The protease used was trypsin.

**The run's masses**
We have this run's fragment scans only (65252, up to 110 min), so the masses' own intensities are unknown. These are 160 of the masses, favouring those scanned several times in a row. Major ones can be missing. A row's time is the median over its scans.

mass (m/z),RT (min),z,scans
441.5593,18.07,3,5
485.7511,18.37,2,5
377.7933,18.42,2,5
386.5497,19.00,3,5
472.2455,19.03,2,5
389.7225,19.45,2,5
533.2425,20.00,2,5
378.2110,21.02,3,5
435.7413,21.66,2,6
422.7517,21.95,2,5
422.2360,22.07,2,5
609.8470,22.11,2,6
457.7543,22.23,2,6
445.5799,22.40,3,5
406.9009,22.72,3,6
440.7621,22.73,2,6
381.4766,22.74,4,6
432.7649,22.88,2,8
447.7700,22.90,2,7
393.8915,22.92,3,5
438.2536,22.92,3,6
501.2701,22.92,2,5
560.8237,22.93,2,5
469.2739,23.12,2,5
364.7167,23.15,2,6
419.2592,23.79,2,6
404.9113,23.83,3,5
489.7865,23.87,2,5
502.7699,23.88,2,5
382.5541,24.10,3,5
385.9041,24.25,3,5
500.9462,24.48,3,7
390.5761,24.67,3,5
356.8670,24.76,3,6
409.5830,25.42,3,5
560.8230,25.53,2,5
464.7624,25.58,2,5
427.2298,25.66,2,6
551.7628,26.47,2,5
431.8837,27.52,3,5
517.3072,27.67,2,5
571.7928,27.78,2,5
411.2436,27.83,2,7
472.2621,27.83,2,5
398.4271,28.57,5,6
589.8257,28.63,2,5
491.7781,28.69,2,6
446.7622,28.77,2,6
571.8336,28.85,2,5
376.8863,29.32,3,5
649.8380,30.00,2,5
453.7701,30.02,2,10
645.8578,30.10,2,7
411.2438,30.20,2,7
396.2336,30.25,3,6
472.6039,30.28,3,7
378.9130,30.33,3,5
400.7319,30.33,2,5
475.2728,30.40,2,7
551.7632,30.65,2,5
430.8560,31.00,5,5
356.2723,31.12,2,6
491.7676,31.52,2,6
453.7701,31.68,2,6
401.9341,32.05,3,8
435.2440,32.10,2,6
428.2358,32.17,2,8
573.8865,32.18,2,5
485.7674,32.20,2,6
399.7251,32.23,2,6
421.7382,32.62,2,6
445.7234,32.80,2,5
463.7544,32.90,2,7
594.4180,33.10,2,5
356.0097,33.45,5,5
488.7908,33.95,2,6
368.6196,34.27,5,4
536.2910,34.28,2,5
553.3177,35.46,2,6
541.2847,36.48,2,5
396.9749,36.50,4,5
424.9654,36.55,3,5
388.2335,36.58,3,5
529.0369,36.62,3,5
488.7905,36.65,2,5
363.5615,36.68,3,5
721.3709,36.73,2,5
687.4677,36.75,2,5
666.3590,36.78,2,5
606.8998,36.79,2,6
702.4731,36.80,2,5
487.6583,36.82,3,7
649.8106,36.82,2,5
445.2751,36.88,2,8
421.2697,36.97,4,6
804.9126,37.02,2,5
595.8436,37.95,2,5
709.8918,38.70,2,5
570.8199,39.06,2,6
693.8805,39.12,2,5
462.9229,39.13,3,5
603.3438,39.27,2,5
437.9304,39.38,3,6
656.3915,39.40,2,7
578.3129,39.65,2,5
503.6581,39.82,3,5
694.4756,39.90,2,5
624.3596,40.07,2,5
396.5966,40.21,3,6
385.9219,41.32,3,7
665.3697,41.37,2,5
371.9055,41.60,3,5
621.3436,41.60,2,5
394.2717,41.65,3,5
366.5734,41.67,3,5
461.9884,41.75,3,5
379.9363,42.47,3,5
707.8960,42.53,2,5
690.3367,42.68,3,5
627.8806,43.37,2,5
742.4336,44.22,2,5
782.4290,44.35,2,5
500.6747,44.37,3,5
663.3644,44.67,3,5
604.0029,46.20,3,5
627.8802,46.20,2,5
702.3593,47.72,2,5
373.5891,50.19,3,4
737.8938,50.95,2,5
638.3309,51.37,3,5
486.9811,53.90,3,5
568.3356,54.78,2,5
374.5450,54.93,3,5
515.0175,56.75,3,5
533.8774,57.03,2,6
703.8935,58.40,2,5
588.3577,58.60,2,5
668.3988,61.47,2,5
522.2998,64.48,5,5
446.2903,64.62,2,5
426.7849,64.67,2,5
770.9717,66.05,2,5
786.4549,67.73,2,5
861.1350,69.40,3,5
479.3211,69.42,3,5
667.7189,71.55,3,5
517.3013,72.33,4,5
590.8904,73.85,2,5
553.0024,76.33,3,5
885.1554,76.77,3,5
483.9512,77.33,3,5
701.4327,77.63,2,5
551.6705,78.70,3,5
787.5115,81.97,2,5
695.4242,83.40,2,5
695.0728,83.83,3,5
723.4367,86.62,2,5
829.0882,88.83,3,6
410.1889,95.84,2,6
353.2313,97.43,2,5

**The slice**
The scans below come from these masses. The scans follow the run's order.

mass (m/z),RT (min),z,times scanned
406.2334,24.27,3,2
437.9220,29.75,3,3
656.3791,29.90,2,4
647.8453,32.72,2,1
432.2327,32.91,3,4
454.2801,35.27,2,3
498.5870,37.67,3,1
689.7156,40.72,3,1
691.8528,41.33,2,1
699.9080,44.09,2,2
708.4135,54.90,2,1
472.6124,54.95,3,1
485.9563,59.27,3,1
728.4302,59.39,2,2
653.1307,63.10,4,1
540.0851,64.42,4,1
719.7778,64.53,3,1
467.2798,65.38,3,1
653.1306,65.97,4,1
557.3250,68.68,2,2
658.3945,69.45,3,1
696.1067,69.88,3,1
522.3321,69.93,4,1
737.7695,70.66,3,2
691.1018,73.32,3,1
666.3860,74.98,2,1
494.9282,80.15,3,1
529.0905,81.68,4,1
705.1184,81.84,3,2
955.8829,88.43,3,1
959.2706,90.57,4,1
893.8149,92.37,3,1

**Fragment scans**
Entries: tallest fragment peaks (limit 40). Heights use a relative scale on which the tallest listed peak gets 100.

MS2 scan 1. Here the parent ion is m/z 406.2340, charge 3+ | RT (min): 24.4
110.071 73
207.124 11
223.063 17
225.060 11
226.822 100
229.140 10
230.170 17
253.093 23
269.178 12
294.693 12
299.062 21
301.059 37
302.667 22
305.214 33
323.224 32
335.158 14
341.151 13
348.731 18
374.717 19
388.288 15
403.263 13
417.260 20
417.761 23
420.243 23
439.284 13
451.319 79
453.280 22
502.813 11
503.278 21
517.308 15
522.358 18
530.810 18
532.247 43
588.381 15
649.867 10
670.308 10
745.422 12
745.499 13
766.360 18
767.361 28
Proposed sequence: unknown

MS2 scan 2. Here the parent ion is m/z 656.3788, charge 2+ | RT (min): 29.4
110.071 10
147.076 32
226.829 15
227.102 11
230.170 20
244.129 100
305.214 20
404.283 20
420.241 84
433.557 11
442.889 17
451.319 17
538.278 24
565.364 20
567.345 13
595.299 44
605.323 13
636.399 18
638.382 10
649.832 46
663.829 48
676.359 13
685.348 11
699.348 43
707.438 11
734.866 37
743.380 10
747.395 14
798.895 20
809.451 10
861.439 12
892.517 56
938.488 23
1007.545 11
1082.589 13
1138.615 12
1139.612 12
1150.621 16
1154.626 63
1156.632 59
Proposed sequence: [TMTpro]-N[Deamidated]GQAANK[TMTpro] [0.99]
Explained peaks: 451.319 -> y1, 565.364 -> y2, 636.399 -> y3, 707.438 -> y4, 892.517 -> y6, 420.241 -> b1, 605.323 -> b3, 676.359 -> b4, 747.395 -> b5, 861.439 -> b6, 305.214 -> whole tag

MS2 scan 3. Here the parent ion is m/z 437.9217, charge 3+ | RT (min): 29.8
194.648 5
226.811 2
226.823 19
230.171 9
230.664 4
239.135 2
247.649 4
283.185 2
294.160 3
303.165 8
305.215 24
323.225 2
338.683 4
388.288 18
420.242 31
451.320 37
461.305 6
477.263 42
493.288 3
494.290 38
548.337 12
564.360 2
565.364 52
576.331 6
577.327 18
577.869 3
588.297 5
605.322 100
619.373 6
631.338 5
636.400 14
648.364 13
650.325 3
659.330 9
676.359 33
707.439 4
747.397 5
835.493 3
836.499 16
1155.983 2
Same neutral mass as scan 2, in a different charge state and at about the same time. Recurring here: that scan's b1, b3, b4, b5, y1, y2, y3 and y4.
Proposed sequence: [TMTpro]-N[Deamidated]GQAANK[TMTpro] [0.99]
Explained peaks: 451.320 -> y1, 565.364 -> y2, 283.185 -> y2^2+, 636.400 -> y3, 707.439 -> y4, 835.493 -> y5, 420.242 -> b1, 477.263 -> b2, 605.322 -> b3, 676.359 -> b4, 747.397 -> b5, 548.337 -> y2-NH3, 619.373 -> y3-NH3, 588.297 -> b3-NH3, 659.330 -> b4-NH3, 577.327 -> a3, 648.364 -> a4, 305.215 -> whole tag

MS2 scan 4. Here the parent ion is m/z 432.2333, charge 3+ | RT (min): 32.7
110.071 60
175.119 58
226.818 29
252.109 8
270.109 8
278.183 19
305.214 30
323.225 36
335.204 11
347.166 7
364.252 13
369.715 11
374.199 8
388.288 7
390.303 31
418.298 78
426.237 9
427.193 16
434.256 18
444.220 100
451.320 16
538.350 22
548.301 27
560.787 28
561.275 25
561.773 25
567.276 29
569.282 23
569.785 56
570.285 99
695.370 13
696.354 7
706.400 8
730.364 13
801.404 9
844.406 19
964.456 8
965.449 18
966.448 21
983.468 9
Proposed sequence: [TMTpro]-ENFRPGDR [0.99]
Explained peaks: 175.119 -> y1, 347.166 -> y3, 444.220 -> y4, 374.199 -> y6^2+, 434.256 -> b1, 548.301 -> b2, 695.370 -> b3, 426.237 -> b4^2+, 560.787 -> b7^2+, 427.193 -> y4-NH3, 730.364 -> y6-NH3, 844.406 -> y7-NH3, 270.109 -> int. PGD, 305.214 -> whole tag

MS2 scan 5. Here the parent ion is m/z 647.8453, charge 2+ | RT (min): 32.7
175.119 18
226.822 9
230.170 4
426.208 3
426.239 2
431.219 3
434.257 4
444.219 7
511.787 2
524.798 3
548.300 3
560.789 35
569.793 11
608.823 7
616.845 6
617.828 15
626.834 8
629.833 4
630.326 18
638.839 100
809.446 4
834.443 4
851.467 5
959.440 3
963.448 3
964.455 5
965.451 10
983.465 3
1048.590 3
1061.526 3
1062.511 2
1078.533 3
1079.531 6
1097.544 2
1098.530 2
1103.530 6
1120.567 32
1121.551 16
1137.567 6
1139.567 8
The same neutral mass as scan 4, at another charge and at about the same time. Recurring here: scan 4's b1, b2, b4^2+, b7^2+, y1 and y4.
Proposed sequence: [TMTpro]-ENFRPGDR [0.80]; or something else [0.20]
Explained peaks: 175.119 -> y1, 444.219 -> y4, 431.219 -> y7^2+, 434.257 -> b1, 548.300 -> b2, 851.467 -> b4, 426.239 -> b4^2+, 1120.567 -> b7, 560.789 -> b7^2+, 426.208 -> y4-H2O, 834.443 -> b4-NH3, 638.839 -> prec-H2O^2+

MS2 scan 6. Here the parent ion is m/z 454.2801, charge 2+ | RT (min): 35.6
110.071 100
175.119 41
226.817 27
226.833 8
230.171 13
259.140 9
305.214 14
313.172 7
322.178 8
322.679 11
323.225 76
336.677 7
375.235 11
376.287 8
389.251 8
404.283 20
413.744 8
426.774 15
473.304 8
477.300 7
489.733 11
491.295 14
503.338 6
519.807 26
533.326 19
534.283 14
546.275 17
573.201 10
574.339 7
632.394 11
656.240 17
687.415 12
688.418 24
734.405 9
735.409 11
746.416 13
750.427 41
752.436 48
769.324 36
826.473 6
Proposed sequence: not identified

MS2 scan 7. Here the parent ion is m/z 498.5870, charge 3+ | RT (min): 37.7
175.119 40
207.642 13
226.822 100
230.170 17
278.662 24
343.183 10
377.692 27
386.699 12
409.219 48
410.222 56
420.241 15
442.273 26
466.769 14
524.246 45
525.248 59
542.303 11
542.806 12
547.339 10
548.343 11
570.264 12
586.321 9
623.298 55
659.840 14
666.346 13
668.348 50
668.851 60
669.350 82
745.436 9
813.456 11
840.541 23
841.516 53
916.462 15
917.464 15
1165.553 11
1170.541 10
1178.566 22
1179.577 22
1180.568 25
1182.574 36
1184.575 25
Proposed sequence: [TMTpro]-HNESVPGYMR [0.99]
Explained peaks: 175.119 -> y1, 623.298 -> y5, 442.273 -> b1, 278.662 -> b2^2+, 343.183 -> b3^2+, 386.699 -> b4^2+, 377.692 -> b4-H2O^2+

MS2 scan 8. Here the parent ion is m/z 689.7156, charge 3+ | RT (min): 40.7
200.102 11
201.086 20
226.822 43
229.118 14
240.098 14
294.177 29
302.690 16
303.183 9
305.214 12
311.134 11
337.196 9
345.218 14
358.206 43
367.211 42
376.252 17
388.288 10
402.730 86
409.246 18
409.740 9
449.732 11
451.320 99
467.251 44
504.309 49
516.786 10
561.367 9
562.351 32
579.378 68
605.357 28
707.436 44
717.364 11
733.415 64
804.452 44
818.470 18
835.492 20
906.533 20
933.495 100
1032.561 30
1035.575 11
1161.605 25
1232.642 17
Proposed sequence: [TMTpro]-AQTQAEVEAQQQK[TMTpro] [0.99]
Explained peaks: 451.320 -> y1, 579.378 -> y2, 707.436 -> y3, 835.492 -> y4, 906.533 -> y5, 1035.575 -> y6, 376.252 -> b1, 504.309 -> b2, 605.357 -> b3, 733.415 -> b4, 804.452 -> b5, 933.495 -> b6, 1032.561 -> b7, 1161.605 -> b8, 1232.642 -> b9, 561.367 -> y2-H2O, 562.351 -> y2-NH3, 818.470 -> y4-NH3, 409.740 -> y4-NH3^2+, 200.102 -> int. QA, 201.086 -> int. AE, 229.118 -> int. EV, 305.214 -> whole tag

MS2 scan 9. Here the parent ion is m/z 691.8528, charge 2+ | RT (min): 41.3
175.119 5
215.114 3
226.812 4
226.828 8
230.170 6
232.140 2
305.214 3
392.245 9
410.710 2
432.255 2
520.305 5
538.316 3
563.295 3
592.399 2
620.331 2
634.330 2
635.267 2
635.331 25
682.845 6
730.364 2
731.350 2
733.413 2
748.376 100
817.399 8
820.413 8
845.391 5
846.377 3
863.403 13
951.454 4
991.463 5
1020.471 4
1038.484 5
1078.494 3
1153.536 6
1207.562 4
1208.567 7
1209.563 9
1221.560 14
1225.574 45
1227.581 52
Proposed sequence: [TMTpro]-SQN[Deamidated]GGAMSLGR [0.99]
Explained peaks: 175.119 -> y1, 232.140 -> y2, 432.255 -> y4, 563.295 -> y5, 634.330 -> y6, 748.376 -> y8, 863.403 -> y9, 991.463 -> y10, 392.245 -> b1, 520.305 -> b2, 635.331 -> b3, 820.413 -> b6, 951.454 -> b7, 1038.484 -> b8, 215.114 -> y2-NH3, 730.364 -> y8-H2O, 845.391 -> y9-H2O, 846.377 -> y9-NH3, 1020.471 -> b8-H2O, 682.845 -> prec-H2O^2+, 305.214 -> whole tag

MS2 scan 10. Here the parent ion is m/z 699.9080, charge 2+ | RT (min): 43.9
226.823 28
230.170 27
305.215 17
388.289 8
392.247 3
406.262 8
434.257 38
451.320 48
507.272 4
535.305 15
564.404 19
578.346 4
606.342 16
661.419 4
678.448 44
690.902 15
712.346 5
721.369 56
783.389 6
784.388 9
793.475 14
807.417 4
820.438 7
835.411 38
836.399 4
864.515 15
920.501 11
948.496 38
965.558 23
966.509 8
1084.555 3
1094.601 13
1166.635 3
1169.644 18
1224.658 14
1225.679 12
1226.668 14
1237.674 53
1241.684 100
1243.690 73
Proposed sequence: [TMTpro]-ETADNLK[TMTpro] [0.99]
Explained peaks: 451.320 -> y1, 564.404 -> y2, 678.448 -> y3, 793.475 -> y4, 864.515 -> y5, 965.558 -> y6, 434.257 -> b1, 535.305 -> b2, 606.342 -> b3, 721.369 -> b4, 835.411 -> b5, 948.496 -> b6, 661.419 -> y3-NH3, 406.262 -> a1, 578.346 -> a3, 807.417 -> a5, 920.501 -> a6, 690.902 -> prec-H2O^2+, 305.215 -> whole tag

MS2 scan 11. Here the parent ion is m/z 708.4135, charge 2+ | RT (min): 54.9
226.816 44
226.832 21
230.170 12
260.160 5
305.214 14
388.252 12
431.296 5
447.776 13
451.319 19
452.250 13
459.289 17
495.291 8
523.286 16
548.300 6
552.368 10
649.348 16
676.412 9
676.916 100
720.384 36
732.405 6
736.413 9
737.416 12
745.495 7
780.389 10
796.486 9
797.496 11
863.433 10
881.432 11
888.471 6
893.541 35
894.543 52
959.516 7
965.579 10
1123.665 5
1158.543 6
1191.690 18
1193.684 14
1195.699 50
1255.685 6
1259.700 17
Proposed sequence: [TMTpro]-M[Oxidation]APPFTK[TMTpro] [0.99]
Explained peaks: 451.319 -> y1, 552.368 -> y2, 796.486 -> y4, 893.541 -> y5, 452.250 -> b1, 523.286 -> b2, 459.289 -> b2-CH4SO, 495.291 -> a2, 676.412 -> prec-CH4SO^2+, 305.214 -> whole tag

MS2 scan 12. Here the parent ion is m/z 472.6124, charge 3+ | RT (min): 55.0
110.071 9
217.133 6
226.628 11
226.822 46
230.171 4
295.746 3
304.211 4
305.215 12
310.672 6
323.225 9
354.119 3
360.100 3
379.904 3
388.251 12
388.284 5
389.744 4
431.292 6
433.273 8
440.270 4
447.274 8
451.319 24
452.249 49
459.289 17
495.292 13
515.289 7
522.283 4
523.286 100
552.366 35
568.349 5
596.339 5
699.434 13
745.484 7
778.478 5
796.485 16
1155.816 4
Same neutral mass as scan 11, at another charge and at about the same time. Shared peaks include scan 11's b1, b2, y1, y2 and y4.
Proposed sequence: [TMTpro]-M[Oxidation]APPFTK[TMTpro] [0.99]
Explained peaks: 451.319 -> y1, 552.366 -> y2, 699.434 -> y3, 796.485 -> y4, 447.274 -> y5^2+, 452.249 -> b1, 523.286 -> b2, 778.478 -> y4-H2O, 389.744 -> y4-H2O^2+, 459.289 -> b2-CH4SO, 495.292 -> a2, 305.215 -> whole tag

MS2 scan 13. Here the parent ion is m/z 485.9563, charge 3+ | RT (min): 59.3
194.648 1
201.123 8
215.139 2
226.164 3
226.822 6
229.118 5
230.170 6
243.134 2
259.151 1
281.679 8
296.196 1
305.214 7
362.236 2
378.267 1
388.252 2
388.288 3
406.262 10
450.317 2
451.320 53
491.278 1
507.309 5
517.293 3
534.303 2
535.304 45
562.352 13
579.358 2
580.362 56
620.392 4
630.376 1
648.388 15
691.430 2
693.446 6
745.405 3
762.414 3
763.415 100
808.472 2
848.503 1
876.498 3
Proposed sequence: [TMTpro]-TELDIEK[TMTpro] [0.99]
Explained peaks: 451.320 -> y1, 226.164 -> y1^2+, 580.362 -> y2, 693.446 -> y3, 808.472 -> y4, 406.262 -> b1, 535.304 -> b2, 648.388 -> b3, 763.415 -> b4, 876.498 -> b5, 562.352 -> y2-H2O, 281.679 -> y2-H2O^2+, 517.293 -> b2-H2O, 630.376 -> b3-H2O, 745.405 -> b4-H2O, 378.267 -> a1, 507.309 -> a2, 620.392 -> a3, 848.503 -> a5, 201.123 -> int. LD-CO, 215.139 -> int. EL-CO, 229.118 -> int. LD, 243.134 -> int. EL, 305.214 -> whole tag

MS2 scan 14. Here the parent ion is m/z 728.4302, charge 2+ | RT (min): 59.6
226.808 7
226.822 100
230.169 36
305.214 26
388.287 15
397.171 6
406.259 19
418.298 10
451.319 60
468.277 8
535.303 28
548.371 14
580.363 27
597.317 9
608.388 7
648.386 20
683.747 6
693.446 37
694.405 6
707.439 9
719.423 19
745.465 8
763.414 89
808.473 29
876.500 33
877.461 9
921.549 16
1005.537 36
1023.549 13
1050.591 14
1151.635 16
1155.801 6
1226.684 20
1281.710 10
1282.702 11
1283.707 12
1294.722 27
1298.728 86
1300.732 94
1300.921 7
Same neutral mass as scan 13, in a different charge state and at about the same time. The peaks in common include that scan's b2, b3, b4, b5, y1, y2, y3 and y4.
Proposed sequence: [TMTpro]-TELDIEK[TMTpro] [0.99]
Explained peaks: 451.319 -> y1, 580.363 -> y2, 693.446 -> y3, 808.473 -> y4, 921.549 -> y5, 1050.591 -> y6, 406.259 -> b1, 535.303 -> b2, 648.386 -> b3, 763.414 -> b4, 876.500 -> b5, 1005.537 -> b6, 719.423 -> prec-H2O^2+, 305.214 -> whole tag

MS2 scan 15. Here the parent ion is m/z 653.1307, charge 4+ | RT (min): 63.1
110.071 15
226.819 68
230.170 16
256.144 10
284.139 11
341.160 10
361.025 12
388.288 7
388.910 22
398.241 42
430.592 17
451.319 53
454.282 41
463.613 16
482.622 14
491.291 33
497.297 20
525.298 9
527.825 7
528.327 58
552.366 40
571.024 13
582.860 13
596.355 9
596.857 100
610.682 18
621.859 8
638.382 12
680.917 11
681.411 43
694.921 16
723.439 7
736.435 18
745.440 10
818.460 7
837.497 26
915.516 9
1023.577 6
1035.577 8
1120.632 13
Proposed sequence: [TMTpro]-NFGK[TMTpro]HPVTPWGVQ[Deamidated]TK[TMTpro] [0.99]
Explained peaks: 451.319 -> y1, 552.366 -> y2, 681.411 -> y3, 837.497 -> y5, 1023.577 -> y6, 1120.632 -> y7, 528.327 -> b4^2+, 596.857 -> b5^2+, 398.241 -> b5^3+, 430.592 -> b6^3+, 694.921 -> b7^2+, 463.613 -> b7^3+, 745.440 -> b8^2+, 497.297 -> b8^3+, 915.516 -> b11^2+, 610.682 -> b11^3+, 736.435 -> b8-H2O^2+, 256.144 -> int. PW-CO, 284.139 -> int. PW, 341.160 -> int. PWG, 110.071 -> imm(H)

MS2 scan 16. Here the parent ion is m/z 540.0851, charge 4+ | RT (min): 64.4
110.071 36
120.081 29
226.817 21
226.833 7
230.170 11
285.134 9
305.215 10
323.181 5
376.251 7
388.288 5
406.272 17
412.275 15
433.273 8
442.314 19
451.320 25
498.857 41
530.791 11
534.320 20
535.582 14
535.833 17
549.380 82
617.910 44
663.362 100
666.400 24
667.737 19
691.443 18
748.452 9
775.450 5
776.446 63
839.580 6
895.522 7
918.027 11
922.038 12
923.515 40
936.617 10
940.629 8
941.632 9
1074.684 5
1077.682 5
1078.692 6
Proposed sequence: [TMTpro]-AGTEIFHTLK[TMTpro]K[TMTpro] [0.99]
Explained peaks: 451.320 -> y1, 442.314 -> y2^2+, 498.857 -> y3^2+, 549.380 -> y4^2+, 617.910 -> y5^2+, 412.275 -> y5^3+, 691.443 -> y6^2+, 376.251 -> b1, 433.273 -> b2, 534.320 -> b3, 663.362 -> b4, 776.446 -> b5, 923.515 -> b6, 530.791 -> b7^2+, 748.452 -> a5, 895.522 -> a6, 535.582 -> prec-H2O^4+, 535.833 -> prec-NH3^4+, 285.134 -> int. FH, 110.071 -> imm(H), 120.081 -> imm(F), 305.215 -> whole tag

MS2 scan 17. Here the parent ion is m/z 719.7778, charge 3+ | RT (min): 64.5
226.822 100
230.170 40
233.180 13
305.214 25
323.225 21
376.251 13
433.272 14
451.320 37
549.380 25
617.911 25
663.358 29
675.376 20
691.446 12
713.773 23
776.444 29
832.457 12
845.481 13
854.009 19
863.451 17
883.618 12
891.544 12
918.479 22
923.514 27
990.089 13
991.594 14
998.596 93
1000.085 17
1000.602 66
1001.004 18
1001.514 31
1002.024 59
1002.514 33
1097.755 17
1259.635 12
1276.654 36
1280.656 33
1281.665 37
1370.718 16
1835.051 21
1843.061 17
Same neutral mass as scan 16, in a different charge state and at about the same time. The peaks in common include scan 16's b2, b4, b5, b6, y1, y4^2+, y5^2+ and y6^2+.
Proposed sequence: [TMTpro]-AGTEIFHTLK[TMTpro]K[TMTpro] [0.99]
Explained peaks: 451.320 -> y1, 883.618 -> y2, 1097.755 -> y4, 549.380 -> y4^2+, 617.911 -> y5^2+, 691.446 -> y6^2+, 891.544 -> y10^2+, 376.251 -> b1, 433.272 -> b2, 663.358 -> b4, 776.444 -> b5, 923.514 -> b6, 854.009 -> b10^2+, 713.773 -> prec-H2O^3+, 305.214 -> whole tag

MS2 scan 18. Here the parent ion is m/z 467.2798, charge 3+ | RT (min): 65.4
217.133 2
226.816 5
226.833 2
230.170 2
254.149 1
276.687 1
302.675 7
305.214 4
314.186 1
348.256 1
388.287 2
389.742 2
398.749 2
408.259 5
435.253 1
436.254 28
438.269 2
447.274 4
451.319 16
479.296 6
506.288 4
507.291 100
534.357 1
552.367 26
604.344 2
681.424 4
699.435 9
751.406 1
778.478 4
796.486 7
Compared with scan 11, the neutral mass is about 15.99 Da lighter. The peaks in common include that scan's y1, y2 and y4. Shifted by that mass: scan 11's b1 to 436.254, b2 to 507.291.
Proposed sequence: [TMTpro]-MAPPFTK[TMTpro] [0.99]
Explained peaks: 451.319 -> y1, 552.367 -> y2, 276.687 -> y2^2+, 699.435 -> y3, 796.486 -> y4, 398.749 -> y4^2+, 447.274 -> y5^2+, 436.254 -> b1, 507.291 -> b2, 604.344 -> b3, 534.357 -> y2-H2O, 681.424 -> y3-H2O, 778.478 -> y4-H2O, 389.742 -> y4-H2O^2+, 438.269 -> y5-H2O^2+, 408.259 -> a1, 479.296 -> a2, 305.214 -> whole tag

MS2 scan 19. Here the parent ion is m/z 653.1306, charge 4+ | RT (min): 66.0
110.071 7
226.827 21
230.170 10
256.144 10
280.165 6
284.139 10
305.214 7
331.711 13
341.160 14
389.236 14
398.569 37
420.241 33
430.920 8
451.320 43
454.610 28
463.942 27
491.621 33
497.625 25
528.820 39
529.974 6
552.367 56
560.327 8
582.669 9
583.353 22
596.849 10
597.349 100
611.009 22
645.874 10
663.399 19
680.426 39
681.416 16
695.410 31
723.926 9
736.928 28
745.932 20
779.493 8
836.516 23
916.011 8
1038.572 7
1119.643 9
Proposed sequence: [TMTpro]-N[Deamidated]FGK[TMTpro]HPVTPWGVQTK[TMTpro] [0.99]
Explained peaks: 451.320 -> y1, 552.367 -> y2, 680.426 -> y3, 779.493 -> y4, 836.516 -> y5, 1119.643 -> y7, 560.327 -> y7^2+, 420.241 -> b1, 528.820 -> b4^2+, 597.349 -> b5^2+, 398.569 -> b5^3+, 645.874 -> b6^2+, 430.920 -> b6^3+, 695.410 -> b7^2+, 463.942 -> b7^3+, 745.932 -> b8^2+, 497.625 -> b8^3+, 529.974 -> b9^3+, 916.011 -> b11^2+, 611.009 -> b11^3+, 663.399 -> y3-NH3, 331.711 -> y3-H2O^2+, 736.928 -> b8-H2O^2+, 256.144 -> int. PW-CO, 284.139 -> int. PW, 341.160 -> int. PWG, 110.071 -> imm(H), 305.214 -> whole tag

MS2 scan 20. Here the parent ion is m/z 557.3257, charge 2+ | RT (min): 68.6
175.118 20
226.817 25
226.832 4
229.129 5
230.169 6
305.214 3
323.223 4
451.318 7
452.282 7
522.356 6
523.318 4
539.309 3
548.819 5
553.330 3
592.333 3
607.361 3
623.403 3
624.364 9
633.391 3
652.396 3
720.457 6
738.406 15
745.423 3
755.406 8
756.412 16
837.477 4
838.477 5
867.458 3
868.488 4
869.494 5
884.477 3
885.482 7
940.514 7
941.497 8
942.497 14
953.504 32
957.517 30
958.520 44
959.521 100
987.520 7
Proposed sequence: [TMTpro]-FATMLAR [0.90]
Explained peaks: 175.118 -> y1, 452.282 -> b1, 523.318 -> b2, 624.364 -> b3, 755.406 -> b4, 868.488 -> b5, 229.129 -> y2-NH3, 305.214 -> whole tag
Probable second peptide in the scan: [TMTpro]-FTGQVLPTAK[TMTpro], charge 3, m/z 557.34; its peaks: 451.318 -> y1, 522.356 -> y2, 553.330 -> b2, 623.403 -> y3, 720.457 -> y4, 738.406 -> b4, 837.477 -> b5

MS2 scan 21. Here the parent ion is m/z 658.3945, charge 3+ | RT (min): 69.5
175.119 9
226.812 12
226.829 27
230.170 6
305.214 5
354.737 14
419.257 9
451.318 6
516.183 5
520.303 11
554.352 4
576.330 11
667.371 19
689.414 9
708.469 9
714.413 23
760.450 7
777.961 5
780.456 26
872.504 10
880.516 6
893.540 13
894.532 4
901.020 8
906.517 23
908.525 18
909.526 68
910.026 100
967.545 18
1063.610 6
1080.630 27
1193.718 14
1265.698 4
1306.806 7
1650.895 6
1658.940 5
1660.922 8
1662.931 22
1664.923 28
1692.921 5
Proposed sequence: [TMTpro]-NTFLIISGDK[TMTpro]TR [0.99]
Explained peaks: 175.119 -> y1, 708.469 -> y3, 354.737 -> y3^2+, 880.516 -> y5, 967.545 -> y6, 1080.630 -> y7, 1193.718 -> y8, 1306.806 -> y9, 777.961 -> y11^2+, 419.257 -> b1, 520.303 -> b2, 667.371 -> b3, 780.456 -> b4, 893.540 -> b5, 1265.698 -> b9, 1063.610 -> y7-NH3, 305.214 -> whole tag
Probable second peptide in the scan: [TMTpro]-AAELAGNDTIPVEITR, charge 3, m/z 658.70; its peaks: 576.330 -> b3, 689.414 -> b4, 714.413 -> y6, 760.450 -> b5

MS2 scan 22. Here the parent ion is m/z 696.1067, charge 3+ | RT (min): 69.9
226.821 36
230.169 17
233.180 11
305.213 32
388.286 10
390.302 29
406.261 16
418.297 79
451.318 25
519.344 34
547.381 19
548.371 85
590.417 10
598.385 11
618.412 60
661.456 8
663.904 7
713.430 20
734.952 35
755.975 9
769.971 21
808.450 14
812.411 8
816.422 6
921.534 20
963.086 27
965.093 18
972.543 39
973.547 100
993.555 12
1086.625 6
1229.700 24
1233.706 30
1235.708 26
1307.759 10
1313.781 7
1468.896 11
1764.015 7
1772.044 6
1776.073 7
Proposed sequence: [TMTpro]-TLVPYDK[TMTpro]IPK[TMTpro] [0.99]
Explained peaks: 451.318 -> y1, 548.371 -> y2, 661.456 -> y3, 547.381 -> y4^2+, 1468.896 -> y7, 734.952 -> y7^2+, 406.261 -> b1, 519.344 -> b2, 618.412 -> b3, 993.555 -> b6, 713.430 -> b7^2+, 769.971 -> b8^2+, 590.417 -> a3, 808.450 -> int. PYDK[TMTpro], 921.534 -> int. PYDK[TMTpro]I, 305.213 -> whole tag

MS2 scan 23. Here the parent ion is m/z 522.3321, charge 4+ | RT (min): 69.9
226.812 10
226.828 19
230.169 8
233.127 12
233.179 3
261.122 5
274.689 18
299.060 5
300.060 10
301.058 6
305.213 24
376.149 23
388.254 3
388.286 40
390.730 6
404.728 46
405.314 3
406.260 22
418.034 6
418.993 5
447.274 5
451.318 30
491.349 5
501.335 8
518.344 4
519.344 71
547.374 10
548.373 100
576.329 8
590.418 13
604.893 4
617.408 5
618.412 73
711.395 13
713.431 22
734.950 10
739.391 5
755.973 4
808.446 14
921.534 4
Same neutral mass as scan 22, at another charge and at about the same time. The peaks in common include that scan's b1, b2, b3, b7^2+, y1, y2 and y7^2+.
Proposed sequence: [TMTpro]-TLVPYDK[TMTpro]IPK[TMTpro] [0.99]
Explained peaks: 451.318 -> y1, 548.373 -> y2, 274.689 -> y2^2+, 604.893 -> y5^2+, 734.950 -> y7^2+, 406.260 -> b1, 519.344 -> b2, 618.412 -> b3, 713.431 -> b7^2+, 501.335 -> b2-H2O, 491.349 -> a2, 590.418 -> a3, 233.127 -> int. PY-CO, 261.122 -> int. PY, 376.149 -> int. PYD, 711.395 -> int. YDK[TMTpro], 808.446 -> int. PYDK[TMTpro], 921.534 -> int. PYDK[TMTpro]I, 305.213 -> whole tag

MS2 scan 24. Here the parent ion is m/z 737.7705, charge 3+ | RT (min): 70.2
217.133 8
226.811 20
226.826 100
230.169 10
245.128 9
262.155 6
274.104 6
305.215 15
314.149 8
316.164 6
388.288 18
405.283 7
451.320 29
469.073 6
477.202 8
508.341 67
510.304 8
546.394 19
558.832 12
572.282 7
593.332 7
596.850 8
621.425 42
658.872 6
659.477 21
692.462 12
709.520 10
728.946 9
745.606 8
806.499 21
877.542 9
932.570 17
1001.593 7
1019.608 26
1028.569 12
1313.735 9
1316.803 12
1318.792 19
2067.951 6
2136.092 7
Proposed sequence: K[TMTpro]LLTGDSPFAANALGK[TMTpro] [0.98]
Explained peaks: 451.320 -> y1, 508.341 -> y2, 621.425 -> y3, 692.462 -> y4, 806.499 -> y5, 877.542 -> y6, 596.850 -> y9^2+, 546.394 -> b2, 659.477 -> b3, 932.570 -> b6, 1019.608 -> b7, 510.304 -> b7^2+, 558.832 -> b8^2+, 1001.593 -> b7-H2O, 217.133 -> int. PF-CO, 245.128 -> int. PF, 274.104 -> int. TGD, 316.164 -> int. PFA, 572.282 -> int. PFAANA, 305.215 -> whole tag

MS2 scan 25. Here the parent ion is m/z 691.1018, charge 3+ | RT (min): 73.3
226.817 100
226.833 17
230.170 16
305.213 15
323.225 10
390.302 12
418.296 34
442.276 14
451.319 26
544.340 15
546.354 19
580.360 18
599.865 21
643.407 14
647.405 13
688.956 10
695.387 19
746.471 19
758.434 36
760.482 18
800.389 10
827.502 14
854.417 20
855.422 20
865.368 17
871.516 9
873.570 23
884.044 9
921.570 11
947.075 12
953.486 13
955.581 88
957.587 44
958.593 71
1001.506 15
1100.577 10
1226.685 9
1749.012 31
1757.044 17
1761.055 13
Proposed sequence: [TMTpro]-LQTLLAK[TMTpro]DEK[TMTpro] [0.99]
Explained peaks: 451.319 -> y1, 580.360 -> y2, 695.387 -> y3, 599.865 -> y5^2+, 827.502 -> y9^2+, 418.296 -> b1, 546.354 -> b2, 647.405 -> b3, 760.482 -> b4, 873.570 -> b5, 688.956 -> b7^2+, 746.471 -> b8^2+, 390.302 -> a1, 305.213 -> whole tag

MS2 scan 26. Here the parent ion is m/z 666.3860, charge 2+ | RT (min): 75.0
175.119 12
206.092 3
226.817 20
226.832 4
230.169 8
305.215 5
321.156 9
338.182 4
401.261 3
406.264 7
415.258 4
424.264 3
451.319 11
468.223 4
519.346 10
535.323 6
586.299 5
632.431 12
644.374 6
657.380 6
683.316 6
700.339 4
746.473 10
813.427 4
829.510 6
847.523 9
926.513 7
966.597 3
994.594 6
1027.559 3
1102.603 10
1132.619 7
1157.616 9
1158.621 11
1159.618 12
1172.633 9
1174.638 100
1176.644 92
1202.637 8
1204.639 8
Proposed sequence: [TMTpro]-TLLNTFYR [0.99]
Explained peaks: 175.119 -> y1, 338.182 -> y2, 586.299 -> y4, 700.339 -> y5, 813.427 -> y6, 926.513 -> y7, 406.264 -> b1, 519.346 -> b2, 632.431 -> b3, 746.473 -> b4, 847.523 -> b5, 994.594 -> b6, 321.156 -> y2-NH3, 468.223 -> y3-NH3, 683.316 -> y5-NH3, 829.510 -> b5-H2O, 966.597 -> a6, 657.380 -> prec-H2O^2+, 305.215 -> whole tag

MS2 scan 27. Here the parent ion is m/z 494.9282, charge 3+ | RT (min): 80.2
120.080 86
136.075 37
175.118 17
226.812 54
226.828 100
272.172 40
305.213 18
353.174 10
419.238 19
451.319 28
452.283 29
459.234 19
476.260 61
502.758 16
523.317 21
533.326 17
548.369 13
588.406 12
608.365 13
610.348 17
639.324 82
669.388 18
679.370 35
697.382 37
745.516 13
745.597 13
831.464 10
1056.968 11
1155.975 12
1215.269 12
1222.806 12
Proposed sequence: [TMTpro]-FASSFYGPFR [0.99]
Explained peaks: 175.118 -> y1, 419.238 -> y3, 476.260 -> y4, 639.324 -> y5, 452.283 -> b1, 523.317 -> b2, 610.348 -> b3, 697.382 -> b4, 459.234 -> y4-NH3, 679.370 -> b4-H2O, 669.388 -> a4, 120.080 -> imm(F), 136.075 -> imm(Y), 305.213 -> whole tag

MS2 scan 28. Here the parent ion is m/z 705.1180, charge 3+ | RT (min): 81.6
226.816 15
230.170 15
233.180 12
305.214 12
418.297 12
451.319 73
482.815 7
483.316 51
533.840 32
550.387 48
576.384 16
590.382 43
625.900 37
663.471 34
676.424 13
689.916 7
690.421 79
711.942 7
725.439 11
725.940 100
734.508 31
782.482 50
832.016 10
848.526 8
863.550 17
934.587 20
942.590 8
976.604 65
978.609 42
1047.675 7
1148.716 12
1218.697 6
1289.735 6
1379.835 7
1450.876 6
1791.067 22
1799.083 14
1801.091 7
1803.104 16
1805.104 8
Proposed sequence: [TMTpro]-LK[TMTpro]DTLAEALVK[TMTpro] [0.99]
Explained peaks: 451.319 -> y1, 550.387 -> y2, 663.471 -> y3, 734.508 -> y4, 863.550 -> y5, 934.587 -> y6, 1047.675 -> y7, 1148.716 -> y8, 848.526 -> y10^2+, 418.297 -> b1, 483.316 -> b3^2+, 533.840 -> b4^2+, 590.382 -> b5^2+, 625.900 -> b6^2+, 1379.835 -> b7, 690.421 -> b7^2+, 1450.876 -> b8, 725.940 -> b8^2+, 782.482 -> b9^2+, 832.016 -> b10^2+, 305.214 -> whole tag

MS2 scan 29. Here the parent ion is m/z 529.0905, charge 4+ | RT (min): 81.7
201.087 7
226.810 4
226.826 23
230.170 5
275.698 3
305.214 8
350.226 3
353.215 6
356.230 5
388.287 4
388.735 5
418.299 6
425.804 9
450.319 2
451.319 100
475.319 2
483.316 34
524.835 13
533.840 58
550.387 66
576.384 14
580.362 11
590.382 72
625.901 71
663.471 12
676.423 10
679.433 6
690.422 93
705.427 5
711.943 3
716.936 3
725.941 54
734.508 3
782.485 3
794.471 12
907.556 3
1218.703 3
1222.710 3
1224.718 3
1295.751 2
Same neutral mass as scan 28, in a different charge state and at about the same time. Recurring here: that scan's b6^2+, b7^2+, b8^2+, b9^2+, y1, y2, y3 and y4.
Proposed sequence: [TMTpro]-LK[TMTpro]DTLAEALVK[TMTpro] [0.99]
Explained peaks: 451.319 -> y1, 550.387 -> y2, 275.698 -> y2^2+, 663.471 -> y3, 734.508 -> y4, 418.299 -> b1, 425.804 -> b2^2+, 483.316 -> b3^2+, 533.840 -> b4^2+, 590.382 -> b5^2+, 625.901 -> b6^2+, 690.422 -> b7^2+, 725.941 -> b8^2+, 782.485 -> b9^2+, 716.936 -> b8-H2O^2+, 524.835 -> prec-NH3^4+, 201.087 -> int. AE, 305.214 -> whole tag

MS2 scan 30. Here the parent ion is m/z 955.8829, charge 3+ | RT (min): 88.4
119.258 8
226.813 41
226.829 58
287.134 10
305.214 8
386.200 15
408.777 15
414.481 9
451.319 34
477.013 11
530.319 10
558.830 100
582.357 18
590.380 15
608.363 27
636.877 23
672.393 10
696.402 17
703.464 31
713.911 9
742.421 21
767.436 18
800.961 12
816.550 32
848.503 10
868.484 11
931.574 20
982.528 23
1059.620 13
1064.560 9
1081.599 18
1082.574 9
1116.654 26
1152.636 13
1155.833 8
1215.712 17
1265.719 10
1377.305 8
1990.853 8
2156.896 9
Proposed sequence: [TMTpro]-ALTILDQGVGATGVIAVNTANMK[TMTpro] [0.99]
Explained peaks: 451.319 -> y1, 582.357 -> y2, 696.402 -> y3, 767.436 -> y4, 868.484 -> y5, 982.528 -> y6, 1081.599 -> y7, 1152.636 -> y8, 1265.719 -> y9, 590.380 -> b3, 703.464 -> b4, 816.550 -> b5, 931.574 -> b6, 1059.620 -> b7, 1116.654 -> b8, 1215.712 -> b9, 1064.560 -> y7-NH3, 287.134 -> int. NTA, 386.200 -> int. AVNT, 305.214 -> whole tag

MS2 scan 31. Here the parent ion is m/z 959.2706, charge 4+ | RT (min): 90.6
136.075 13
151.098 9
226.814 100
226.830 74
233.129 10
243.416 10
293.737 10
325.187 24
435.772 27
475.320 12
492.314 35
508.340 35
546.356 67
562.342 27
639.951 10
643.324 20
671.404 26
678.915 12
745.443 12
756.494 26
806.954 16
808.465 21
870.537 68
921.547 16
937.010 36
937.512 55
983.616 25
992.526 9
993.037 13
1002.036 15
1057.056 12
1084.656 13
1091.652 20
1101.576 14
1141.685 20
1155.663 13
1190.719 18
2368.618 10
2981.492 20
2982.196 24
Proposed sequence: [TMTpro]-IGAPLNITGLTDYAQEPYYSTAVGLLHYGK[TMTpro] [0.99]
Explained peaks: 508.340 -> y2, 671.404 -> y3, 808.465 -> y4, 921.547 -> y5, 1091.652 -> y7, 1190.719 -> y8, 806.954 -> y12^2+, 937.010 -> y14^2+, 475.320 -> b2, 546.356 -> b3, 756.494 -> b5, 870.537 -> b6, 983.616 -> b7, 1141.685 -> b9, 992.526 -> y15-H2O^2+, 1057.056 -> y16-NH3^2+, 325.187 -> int. PLN, 136.075 -> imm(Y), 937.512 -> y14^2+ 13C

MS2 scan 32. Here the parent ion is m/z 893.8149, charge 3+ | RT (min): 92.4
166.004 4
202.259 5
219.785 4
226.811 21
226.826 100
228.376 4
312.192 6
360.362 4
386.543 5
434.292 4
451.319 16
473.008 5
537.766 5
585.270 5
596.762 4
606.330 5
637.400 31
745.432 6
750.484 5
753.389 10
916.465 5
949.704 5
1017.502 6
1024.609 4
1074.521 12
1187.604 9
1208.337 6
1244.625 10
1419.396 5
Proposed sequence: [TMTpro]-WDFYTGIGPLTEGSTLWK[TMTpro] [0.99]
Explained peaks: 451.319 -> y1, 637.400 -> y2, 750.484 -> y3, 753.389 -> b3, 1017.502 -> b5, 1074.521 -> b6, 1187.604 -> b7, 1244.625 -> b8, 434.292 -> y1-NH3, 312.192 -> int. PLT

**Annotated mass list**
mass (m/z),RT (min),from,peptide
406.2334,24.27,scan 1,not assigned
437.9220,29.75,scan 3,[TMTpro]-N[Deamidated]GQAANK[TMTpro]
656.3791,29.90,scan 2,[TMTpro]-N[Deamidated]GQAANK[TMTpro]
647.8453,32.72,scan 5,[TMTpro]-ENFRPGDR (uncertain)
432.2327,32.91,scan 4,[TMTpro]-ENFRPGDR
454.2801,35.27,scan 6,not assigned
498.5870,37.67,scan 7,[TMTpro]-HNESVPGYMR
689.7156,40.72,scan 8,[TMTpro]-AQTQAEVEAQQQK[TMTpro]
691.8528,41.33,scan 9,[TMTpro]-SQN[Deamidated]GGAMSLGR
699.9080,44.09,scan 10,[TMTpro]-ETADNLK[TMTpro]
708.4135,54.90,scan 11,[TMTpro]-M[Oxidation]APPFTK[TMTpro]
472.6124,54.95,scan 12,[TMTpro]-M[Oxidation]APPFTK[TMTpro]
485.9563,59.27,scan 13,[TMTpro]-TELDIEK[TMTpro]
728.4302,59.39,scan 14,[TMTpro]-TELDIEK[TMTpro]
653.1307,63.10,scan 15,[TMTpro]-NFGK[TMTpro]HPVTPWGVQ[Deamidated]TK[TMTpro]
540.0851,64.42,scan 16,[TMTpro]-AGTEIFHTLK[TMTpro]K[TMTpro]
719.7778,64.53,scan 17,[TMTpro]-AGTEIFHTLK[TMTpro]K[TMTpro]
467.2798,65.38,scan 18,[TMTpro]-MAPPFTK[TMTpro]
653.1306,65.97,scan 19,[TMTpro]-N[Deamidated]FGK[TMTpro]HPVTPWGVQTK[TMTpro]
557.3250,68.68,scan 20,[TMTpro]-FATMLAR
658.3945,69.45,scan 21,[TMTpro]-NTFLIISGDK[TMTpro]TR
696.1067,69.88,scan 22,[TMTpro]-TLVPYDK[TMTpro]IPK[TMTpro]
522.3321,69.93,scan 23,[TMTpro]-TLVPYDK[TMTpro]IPK[TMTpro]
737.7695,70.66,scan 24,K[TMTpro]LLTGDSPFAANALGK[TMTpro]
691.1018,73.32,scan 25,[TMTpro]-LQTLLAK[TMTpro]DEK[TMTpro]
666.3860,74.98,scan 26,[TMTpro]-TLLNTFYR
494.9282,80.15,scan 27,[TMTpro]-FASSFYGPFR
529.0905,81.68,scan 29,[TMTpro]-LK[TMTpro]DTLAEALVK[TMTpro]
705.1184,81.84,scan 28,[TMTpro]-LK[TMTpro]DTLAEALVK[TMTpro]
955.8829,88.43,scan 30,[TMTpro]-ALTILDQGVGATGVIAVNTANMK[TMTpro]
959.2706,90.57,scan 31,[TMTpro]-IGAPLNITGLTDYAQEPYYSTAVGLLHYGK[TMTpro]
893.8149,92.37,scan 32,[TMTpro]-WDFYTGIGPLTEGSTLWK[TMTpro]